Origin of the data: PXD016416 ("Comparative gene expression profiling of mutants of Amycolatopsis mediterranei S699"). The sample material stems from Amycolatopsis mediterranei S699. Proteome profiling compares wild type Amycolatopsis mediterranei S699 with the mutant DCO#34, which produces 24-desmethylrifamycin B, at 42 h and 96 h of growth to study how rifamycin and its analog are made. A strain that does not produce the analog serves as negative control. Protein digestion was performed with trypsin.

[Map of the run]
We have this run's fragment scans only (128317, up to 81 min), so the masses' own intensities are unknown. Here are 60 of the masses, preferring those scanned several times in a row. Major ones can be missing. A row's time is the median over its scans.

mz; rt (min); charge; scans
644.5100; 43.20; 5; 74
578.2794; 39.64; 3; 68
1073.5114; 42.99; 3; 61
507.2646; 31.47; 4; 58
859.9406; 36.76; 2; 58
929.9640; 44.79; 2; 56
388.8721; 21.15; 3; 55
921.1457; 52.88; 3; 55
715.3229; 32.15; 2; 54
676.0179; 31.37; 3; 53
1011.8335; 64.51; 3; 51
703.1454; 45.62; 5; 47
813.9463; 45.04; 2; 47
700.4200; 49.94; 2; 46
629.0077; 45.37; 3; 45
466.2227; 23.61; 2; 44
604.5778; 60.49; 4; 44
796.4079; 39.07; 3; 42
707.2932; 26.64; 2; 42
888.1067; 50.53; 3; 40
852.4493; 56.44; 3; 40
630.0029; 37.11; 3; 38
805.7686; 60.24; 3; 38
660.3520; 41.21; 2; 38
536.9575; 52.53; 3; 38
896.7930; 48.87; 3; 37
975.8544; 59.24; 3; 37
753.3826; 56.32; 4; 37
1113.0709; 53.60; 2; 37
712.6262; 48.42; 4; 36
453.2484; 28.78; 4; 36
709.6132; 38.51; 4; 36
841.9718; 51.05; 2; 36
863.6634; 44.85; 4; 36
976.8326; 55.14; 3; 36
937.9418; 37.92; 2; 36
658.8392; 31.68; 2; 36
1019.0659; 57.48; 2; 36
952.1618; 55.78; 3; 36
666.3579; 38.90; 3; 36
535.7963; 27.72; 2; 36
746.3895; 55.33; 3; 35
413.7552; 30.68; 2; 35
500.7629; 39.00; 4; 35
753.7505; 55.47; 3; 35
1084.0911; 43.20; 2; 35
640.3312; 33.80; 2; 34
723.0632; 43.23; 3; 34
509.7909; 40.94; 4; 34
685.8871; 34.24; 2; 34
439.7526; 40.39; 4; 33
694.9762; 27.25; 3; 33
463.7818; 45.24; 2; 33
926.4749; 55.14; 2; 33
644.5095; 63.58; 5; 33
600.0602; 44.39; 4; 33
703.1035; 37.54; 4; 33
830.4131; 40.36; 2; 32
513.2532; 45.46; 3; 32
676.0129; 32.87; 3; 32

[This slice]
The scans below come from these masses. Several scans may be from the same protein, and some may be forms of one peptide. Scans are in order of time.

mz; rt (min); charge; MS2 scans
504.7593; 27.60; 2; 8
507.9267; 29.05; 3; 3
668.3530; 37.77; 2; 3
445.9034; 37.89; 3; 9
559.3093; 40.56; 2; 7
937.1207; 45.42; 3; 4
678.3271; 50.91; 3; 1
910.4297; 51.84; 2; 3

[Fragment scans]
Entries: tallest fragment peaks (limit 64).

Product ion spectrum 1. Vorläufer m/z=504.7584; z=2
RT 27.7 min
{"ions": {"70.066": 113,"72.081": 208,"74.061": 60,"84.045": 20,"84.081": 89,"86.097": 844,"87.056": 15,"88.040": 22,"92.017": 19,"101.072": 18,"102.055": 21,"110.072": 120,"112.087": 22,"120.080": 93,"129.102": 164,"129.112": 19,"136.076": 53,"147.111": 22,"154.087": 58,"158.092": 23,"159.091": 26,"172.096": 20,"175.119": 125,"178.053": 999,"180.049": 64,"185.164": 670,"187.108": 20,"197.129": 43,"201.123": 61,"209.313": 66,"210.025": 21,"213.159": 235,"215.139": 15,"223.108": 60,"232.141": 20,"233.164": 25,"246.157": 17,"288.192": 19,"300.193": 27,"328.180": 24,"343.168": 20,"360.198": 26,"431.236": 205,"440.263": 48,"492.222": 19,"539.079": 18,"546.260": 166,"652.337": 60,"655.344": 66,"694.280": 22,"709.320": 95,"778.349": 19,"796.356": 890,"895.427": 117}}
Proposed peptide: IVSYDAAGGR [99%]
Source protein: Proteasome subunit beta (prcB, A0A9R0NZH1)
Marked peaks:
72.081	immonium V
86.097	immonium L/I
88.040	immonium D
112.087	immonium R-NH3
129.112	immonium R
136.076	immonium Y
158.092	y1-NH3
175.119	y1
185.164	a2
187.108	int(VS)
213.159	b2
232.141	y2
300.193	b3
343.168	y4-NH3
360.198	y4
431.236	y5
546.260	y6
709.320	y7
778.349	y8-H2O
796.356	y8
895.427	y9

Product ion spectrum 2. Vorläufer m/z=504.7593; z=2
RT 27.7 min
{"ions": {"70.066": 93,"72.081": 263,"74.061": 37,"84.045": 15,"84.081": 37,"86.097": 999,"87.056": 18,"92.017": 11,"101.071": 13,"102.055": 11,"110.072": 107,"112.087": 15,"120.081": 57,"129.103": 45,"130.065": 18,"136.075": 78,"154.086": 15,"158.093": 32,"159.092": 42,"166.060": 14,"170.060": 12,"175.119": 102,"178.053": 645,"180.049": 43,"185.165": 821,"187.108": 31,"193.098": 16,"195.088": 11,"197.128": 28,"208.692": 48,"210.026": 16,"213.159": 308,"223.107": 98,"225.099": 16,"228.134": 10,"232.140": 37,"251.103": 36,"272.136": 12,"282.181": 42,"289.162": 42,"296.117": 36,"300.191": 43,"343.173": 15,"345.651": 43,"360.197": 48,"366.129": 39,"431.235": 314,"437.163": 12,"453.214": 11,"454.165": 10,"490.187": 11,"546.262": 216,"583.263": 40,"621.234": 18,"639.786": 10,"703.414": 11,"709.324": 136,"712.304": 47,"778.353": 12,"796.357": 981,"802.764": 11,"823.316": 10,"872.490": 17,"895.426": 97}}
Same precursor as scan 1 and at about the same time. Recurring here: scan 1's y1, y2, y4, y5, y6, y7, y8 and y9.
Proposed peptide: IVSYDAAGGR [99%]
Source protein: Proteasome subunit beta (prcB, A0A9R0NZH1)
Marked peaks:
72.081	immonium V
86.097	immonium L/I
112.087	immonium R-NH3
136.075	immonium Y
158.093	y1-NH3
175.119	y1
185.165	a2
187.108	int(VS)
213.159	b2
223.107	int(SY-CO)
232.140	y2
251.103	int(SY)
272.136	y3-NH3
282.181	b3-H2O
289.162	y3
300.191	b3
343.173	y4-NH3
360.197	y4
366.129	int(SYD)
431.235	y5
437.163	int(SYDA)
546.262	y6
709.324	y7
778.353	y8-H2O
796.357	y8
895.426	y9

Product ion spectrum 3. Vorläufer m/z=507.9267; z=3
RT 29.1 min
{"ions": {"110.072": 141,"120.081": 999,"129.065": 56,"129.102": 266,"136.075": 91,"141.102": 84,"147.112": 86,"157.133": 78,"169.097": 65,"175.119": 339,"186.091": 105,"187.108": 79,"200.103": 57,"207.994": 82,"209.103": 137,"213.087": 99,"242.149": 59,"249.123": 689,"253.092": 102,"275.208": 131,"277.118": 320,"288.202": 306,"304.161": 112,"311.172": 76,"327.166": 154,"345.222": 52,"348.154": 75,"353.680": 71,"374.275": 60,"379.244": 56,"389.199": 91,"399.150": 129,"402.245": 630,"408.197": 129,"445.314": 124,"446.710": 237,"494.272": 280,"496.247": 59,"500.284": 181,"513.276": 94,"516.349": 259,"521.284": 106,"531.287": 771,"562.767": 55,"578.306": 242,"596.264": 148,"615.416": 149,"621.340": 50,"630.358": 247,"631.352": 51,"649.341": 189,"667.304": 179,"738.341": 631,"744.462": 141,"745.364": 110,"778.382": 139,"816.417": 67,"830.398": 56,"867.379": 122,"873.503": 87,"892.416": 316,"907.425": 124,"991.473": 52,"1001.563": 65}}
Proposed peptide: KLHDPDADVEGAVR [99%]
Source protein: Proteasome subunit beta (prcB, A0A9R0NZH1)
Marked peaks:
110.072	immonium H
175.119	y1
345.222	y3
353.680	b6++
379.244	b3
389.199	b7++
399.150	int(DPDA)
402.245	y4
446.710	b8++
494.272	b4
496.247	b9++
513.276	y5-H2O
531.287	y5
630.358	y6
816.417	y8
892.416	b8
991.473	b9
Likely interfering peptide: AHGAALGAEEVAAVKK, 3+, precursor 507.95. Ions: y1 147.112, b2 209.103, y2 275.208, y3 374.275, b5 408.197, y4 445.314, y5 516.349, b6 521.284, b7 578.306, y6 615.416, b8 649.341, y7 744.462, b9 778.382, y8 873.503, b10 907.425, y10 1001.563

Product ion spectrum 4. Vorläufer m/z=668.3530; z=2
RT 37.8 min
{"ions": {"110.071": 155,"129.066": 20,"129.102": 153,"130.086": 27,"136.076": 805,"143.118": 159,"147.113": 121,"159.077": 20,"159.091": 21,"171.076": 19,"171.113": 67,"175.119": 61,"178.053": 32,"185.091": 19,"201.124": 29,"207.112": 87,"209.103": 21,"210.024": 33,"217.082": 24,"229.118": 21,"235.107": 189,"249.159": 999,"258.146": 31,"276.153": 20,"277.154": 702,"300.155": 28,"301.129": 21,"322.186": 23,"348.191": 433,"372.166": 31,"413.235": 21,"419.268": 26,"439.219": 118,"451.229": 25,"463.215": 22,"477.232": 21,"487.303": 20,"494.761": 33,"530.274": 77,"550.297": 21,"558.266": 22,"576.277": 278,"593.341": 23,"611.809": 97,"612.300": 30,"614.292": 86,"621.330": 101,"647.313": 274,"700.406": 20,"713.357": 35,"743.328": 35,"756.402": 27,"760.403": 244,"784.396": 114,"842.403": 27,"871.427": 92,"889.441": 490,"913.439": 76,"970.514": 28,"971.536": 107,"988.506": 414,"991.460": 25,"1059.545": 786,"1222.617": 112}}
Proposed peptide: LYAVELAHYEK [99%]
Source protein: Proteasome subunit beta (prcB, A0A9R0NZH1)
Marked peaks:
110.071	immonium H
129.102	y1-H2O
130.086	y1-NH3
136.076	immonium Y
143.118	int(AV-CO)
147.113	y1
171.113	int(AV)
201.124	int(VE-CO)
207.112	int(YA-CO)
209.103	int(AH)
229.118	int(VE)
235.107	int(YA)
249.159	a2
258.146	y2-H2O
276.153	y2
277.154	b2
300.155	int(AVE)
301.129	int(HY)
322.186	int(LAH)
348.191	b3
372.166	int(AHY)
439.219	y3
451.229	int(ELAH)
463.215	int(YAVE)
494.761	y8++
530.274	y9++
558.266	y4-H2O
576.277	y4
611.809	y10++
647.313	y5
760.403	y6
871.427	y7-H2O
889.441	y7
988.506	y8
1059.545	y9
1222.617	y10

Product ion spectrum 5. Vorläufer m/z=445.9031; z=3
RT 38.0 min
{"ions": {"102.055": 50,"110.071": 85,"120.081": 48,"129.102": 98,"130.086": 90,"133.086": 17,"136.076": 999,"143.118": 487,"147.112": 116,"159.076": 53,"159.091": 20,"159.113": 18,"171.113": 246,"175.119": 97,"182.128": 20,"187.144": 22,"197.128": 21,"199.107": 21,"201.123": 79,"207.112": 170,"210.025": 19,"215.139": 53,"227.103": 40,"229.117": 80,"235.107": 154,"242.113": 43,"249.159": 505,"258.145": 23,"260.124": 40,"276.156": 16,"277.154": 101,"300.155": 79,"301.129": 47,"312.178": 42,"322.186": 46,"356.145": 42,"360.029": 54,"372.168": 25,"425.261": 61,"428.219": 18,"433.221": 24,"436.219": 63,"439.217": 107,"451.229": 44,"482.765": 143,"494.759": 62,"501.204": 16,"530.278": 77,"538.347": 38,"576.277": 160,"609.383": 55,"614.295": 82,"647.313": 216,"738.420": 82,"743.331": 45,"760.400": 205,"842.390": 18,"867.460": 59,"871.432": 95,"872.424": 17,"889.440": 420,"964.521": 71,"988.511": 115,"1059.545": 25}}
Same neutral mass as scan 4, in a different charge state and at about the same time. Recurring here: scan 4's y4, y5, y6, y7, y8, y8++, y9 and y9++.
Proposed peptide: LYAVELAHYEK [99%]
Source protein: Proteasome subunit beta (prcB, A0A9R0NZH1)
Marked peaks:
102.055	immonium E
110.071	immonium H
129.102	y1-H2O
130.086	y1-NH3
136.076	immonium Y
143.118	int(AV-CO)
147.112	y1
171.113	int(AV)
201.123	int(VE-CO)
207.112	int(YA-CO)
229.117	int(VE)
235.107	int(YA)
249.159	a2
258.145	y2-H2O
276.156	y2
277.154	b2
300.155	int(AVE)
301.129	int(HY)
322.186	int(LAH)
372.168	int(AHY)
436.219	y7-H2O++
439.217	y3
451.229	int(ELAH)
494.759	y8++
530.278	y9++
576.277	y4
647.313	y5
760.400	y6
871.432	y7-H2O
872.424	y7-NH3
889.440	y7
988.511	y8
1059.545	y9
Likely interfering peptide: TGTLPEEALLHR, 3+, precursor 446.24. Ions: b2 159.076, y1 175.119, b3 260.124, y2 312.178, y3 425.261, y4 538.347, y5 609.383, y6 738.420, y8 964.521

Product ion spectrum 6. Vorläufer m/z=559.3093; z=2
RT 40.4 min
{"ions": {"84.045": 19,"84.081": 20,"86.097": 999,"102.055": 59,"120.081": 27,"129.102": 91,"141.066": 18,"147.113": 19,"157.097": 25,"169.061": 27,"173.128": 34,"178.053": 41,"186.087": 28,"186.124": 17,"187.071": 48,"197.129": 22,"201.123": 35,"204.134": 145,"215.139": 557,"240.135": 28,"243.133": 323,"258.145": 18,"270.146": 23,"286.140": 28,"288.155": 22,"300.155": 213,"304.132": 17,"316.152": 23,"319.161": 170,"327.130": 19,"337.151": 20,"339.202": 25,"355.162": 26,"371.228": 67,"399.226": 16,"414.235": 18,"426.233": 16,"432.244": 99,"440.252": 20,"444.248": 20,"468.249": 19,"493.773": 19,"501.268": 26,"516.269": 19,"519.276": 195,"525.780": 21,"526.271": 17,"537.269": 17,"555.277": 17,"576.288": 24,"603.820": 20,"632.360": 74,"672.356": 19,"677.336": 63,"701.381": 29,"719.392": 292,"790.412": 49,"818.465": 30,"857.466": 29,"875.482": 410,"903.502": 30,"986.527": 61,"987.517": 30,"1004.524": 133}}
Proposed peptide: IEGVSLSLDGK [99%]
Source protein: Proteasome subunit beta (prcB, A0A9R0NZH1)
Marked peaks:
84.045	immonium E-H2O
84.081	immonium K-NH3
86.097	immonium L/I
102.055	immonium E
129.102	y1-H2O
147.113	y1
157.097	int(GV)
169.061	int(EG-H2O)
173.128	int(SL-CO)
186.124	y2-H2O
187.071	int(EG)
201.123	int(SL)
204.134	y2
215.139	a2
243.133	b2
270.146	int(SLS-H2O)
286.140	int(EGV)
288.155	int(SLS)
300.155	b3
316.152	int(SLD)
319.161	y3
371.228	a4
399.226	b4
414.235	y4-H2O
432.244	y4
468.249	b5-H2O
501.268	y5-H2O
519.276	y5
632.360	y6
701.381	y7-H2O
719.392	y7
818.465	y8
857.466	y9-H2O
875.482	y9
1004.524	y10

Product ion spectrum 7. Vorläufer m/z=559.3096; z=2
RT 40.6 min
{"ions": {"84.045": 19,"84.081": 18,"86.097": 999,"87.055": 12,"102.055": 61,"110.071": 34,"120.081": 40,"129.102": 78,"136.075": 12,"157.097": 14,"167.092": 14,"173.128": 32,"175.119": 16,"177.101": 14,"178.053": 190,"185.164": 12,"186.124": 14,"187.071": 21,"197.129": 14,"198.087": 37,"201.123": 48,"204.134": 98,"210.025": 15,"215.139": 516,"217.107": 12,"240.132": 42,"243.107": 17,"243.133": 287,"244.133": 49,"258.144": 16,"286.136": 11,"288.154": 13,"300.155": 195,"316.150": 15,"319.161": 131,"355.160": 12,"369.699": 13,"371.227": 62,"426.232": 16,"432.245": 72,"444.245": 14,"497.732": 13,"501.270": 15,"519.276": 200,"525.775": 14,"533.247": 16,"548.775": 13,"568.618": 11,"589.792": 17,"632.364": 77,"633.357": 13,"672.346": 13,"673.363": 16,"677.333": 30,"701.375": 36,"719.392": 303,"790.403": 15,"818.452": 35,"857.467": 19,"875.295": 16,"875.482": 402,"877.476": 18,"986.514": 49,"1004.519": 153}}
The same precursor as scan 6 and at about the same time. The peaks in common include scan 6's y2, y3, y4, y5, y6, y7, y9 and y10.
Proposed peptide: IEGVSLSLDGK [99%]
Source protein: Proteasome subunit beta (prcB, A0A9R0NZH1)
Marked peaks:
84.045	immonium E-H2O
84.081	immonium K-NH3
86.097	immonium L/I
102.055	immonium E
129.102	y1-H2O
157.097	int(GV)
173.128	int(SL-CO)
186.124	y2-H2O
187.071	int(EG)
201.123	int(SL)
204.134	y2
215.139	a2
243.133	b2
288.154	int(SLS)
300.155	b3
316.150	int(SLD)
319.161	y3
432.245	y4
501.270	y5-H2O
519.276	y5
632.364	y6
701.375	y7-H2O
719.392	y7
857.467	y9-H2O
875.482	y9
986.514	y10-H2O
1004.519	y10

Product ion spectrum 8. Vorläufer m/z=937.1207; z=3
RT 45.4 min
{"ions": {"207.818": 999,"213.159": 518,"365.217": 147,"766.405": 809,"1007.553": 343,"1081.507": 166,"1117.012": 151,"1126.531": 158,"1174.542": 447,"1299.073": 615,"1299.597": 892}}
Proposed peptide: IVSYDAAGGRYEENGGYAGIGSGSLFAK [60%]
Source protein: Proteasome subunit beta (prcB, A0A9R0NZH1), if the peptide is right
Marked peaks:
213.159	b2
365.217	y3
766.405	y8
1007.553	y11
1299.073	y26++

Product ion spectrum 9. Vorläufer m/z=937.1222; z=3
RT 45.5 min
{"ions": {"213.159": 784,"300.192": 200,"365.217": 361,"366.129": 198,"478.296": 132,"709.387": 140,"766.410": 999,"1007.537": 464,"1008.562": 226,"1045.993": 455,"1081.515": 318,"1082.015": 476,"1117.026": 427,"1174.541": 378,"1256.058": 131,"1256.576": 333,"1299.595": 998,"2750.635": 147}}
Proposed peptide: IVSYDAAGGRYEENGGYAGIGSGSLFAK [90%]
Source protein: Proteasome subunit beta (prcB, A0A9R0NZH1)
Marked peaks:
213.159	b2
300.192	b3
365.217	y3
366.129	int(SYD)
478.296	y4
709.387	y7
766.410	y8
1007.537	y11

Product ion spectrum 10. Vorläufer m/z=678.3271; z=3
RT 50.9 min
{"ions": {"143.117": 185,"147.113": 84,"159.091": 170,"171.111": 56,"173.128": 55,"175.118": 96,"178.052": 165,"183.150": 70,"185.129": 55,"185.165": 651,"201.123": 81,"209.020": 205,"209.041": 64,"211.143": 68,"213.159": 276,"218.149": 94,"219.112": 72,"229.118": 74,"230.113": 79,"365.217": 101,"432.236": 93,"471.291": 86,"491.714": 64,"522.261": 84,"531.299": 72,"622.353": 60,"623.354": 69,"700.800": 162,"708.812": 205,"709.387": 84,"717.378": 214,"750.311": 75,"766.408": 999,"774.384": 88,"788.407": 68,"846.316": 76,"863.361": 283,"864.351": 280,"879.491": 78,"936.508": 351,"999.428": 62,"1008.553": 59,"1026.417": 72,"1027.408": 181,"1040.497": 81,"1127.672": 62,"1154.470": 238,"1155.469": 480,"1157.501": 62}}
Relative to scan 9, this peptide measures about 776.39 Da lighter. Recurring here: that scan's y3, y7 and y8.
Proposed peptide: GRYEENGGYAGIGSGSLFAK [99%]
Source protein: Proteasome subunit beta (prcB, A0A9R0NZH1)
Marked peaks:
147.113	y1
201.123	y2-NH3
218.149	y2
365.217	y3
622.353	y6
709.387	y7
766.408	y8
863.361	b8
879.491	y9
936.508	y10
1026.417	b9
1154.470	b11

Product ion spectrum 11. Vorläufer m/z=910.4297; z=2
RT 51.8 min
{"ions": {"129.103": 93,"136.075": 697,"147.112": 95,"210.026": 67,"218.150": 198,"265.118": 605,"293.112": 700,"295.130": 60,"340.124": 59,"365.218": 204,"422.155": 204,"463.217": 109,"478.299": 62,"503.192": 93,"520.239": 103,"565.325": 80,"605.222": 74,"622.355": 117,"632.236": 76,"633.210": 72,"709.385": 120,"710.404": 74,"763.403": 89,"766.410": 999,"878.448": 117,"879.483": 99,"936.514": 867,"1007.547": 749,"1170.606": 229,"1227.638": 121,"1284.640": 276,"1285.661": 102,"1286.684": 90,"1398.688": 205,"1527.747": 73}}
Against scan 10, this peptide measures about 213.11 Da lighter. Shared peaks include scan 10's y1, y2, y3, y6, y7, y8, y9 and y10.
Proposed peptide: YEENGGYAGIGSGSLFAK [99%]
Source protein: Proteasome subunit beta (prcB, A0A9R0NZH1)
Marked peaks:
129.103	y1-H2O
136.075	immonium Y
147.112	y1
218.150	y2
265.118	a2
293.112	b2
365.218	y3
422.155	b3
478.299	y4
565.325	y5
622.355	y6
632.236	b6-H2O
633.210	b6-NH3
709.385	y7
766.410	y8
879.483	y9
936.514	y10
1007.547	y11
1170.606	y12
1227.638	y13
1284.640	y14
1398.688	y15
1527.747	y16

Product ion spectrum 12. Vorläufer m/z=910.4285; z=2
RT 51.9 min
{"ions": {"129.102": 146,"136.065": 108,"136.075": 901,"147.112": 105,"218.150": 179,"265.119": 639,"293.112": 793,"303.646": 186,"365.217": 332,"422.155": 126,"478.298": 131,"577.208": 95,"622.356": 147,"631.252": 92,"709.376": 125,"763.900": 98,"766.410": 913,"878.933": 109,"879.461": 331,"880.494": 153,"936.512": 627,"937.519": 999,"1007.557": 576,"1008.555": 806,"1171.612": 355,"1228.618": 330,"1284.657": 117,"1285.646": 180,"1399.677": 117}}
The same precursor as scan 11 and at about the same time. Shared peaks include scan 11's y2, y3, y4, y6, y8, y10, y11 and y14.
Proposed peptide: YEENGGYAGIGSGSLFAK [99%]
Source protein: Proteasome subunit beta (prcB, A0A9R0NZH1)
Marked peaks:
129.102	y1-H2O
136.075	immonium Y
147.112	y1
218.150	y2
265.119	a2
293.112	b2
365.217	y3
422.155	b3
478.298	y4
622.356	y6
766.410	y8
936.512	y10
1007.557	y11
1284.657	y14

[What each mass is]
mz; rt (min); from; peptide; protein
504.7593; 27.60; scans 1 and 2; IVSYDAAGGR; prcB
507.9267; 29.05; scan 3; KLHDPDADVEGAVR; prcB
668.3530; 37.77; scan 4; LYAVELAHYEK; prcB
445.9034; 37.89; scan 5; LYAVELAHYEK; prcB
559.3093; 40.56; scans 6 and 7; IEGVSLSLDGK; prcB
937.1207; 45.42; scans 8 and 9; IVSYDAAGGRYEENGGYAGIGSGSLFAK; prcB
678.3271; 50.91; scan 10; GRYEENGGYAGIGSGSLFAK; prcB
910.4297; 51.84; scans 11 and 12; YEENGGYAGIGSGSLFAK; prcB

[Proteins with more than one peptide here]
- Scans 1, 2, 3, 4, 5, 6, 7, 9, 10, 11 and 12: 7 peptides of Proteasome subunit beta (prcB, A0A9R0NZH1). These scans cover residues 111-132, 173-200 and 205-218 of its 284 residues. Scan 8 may belong here too.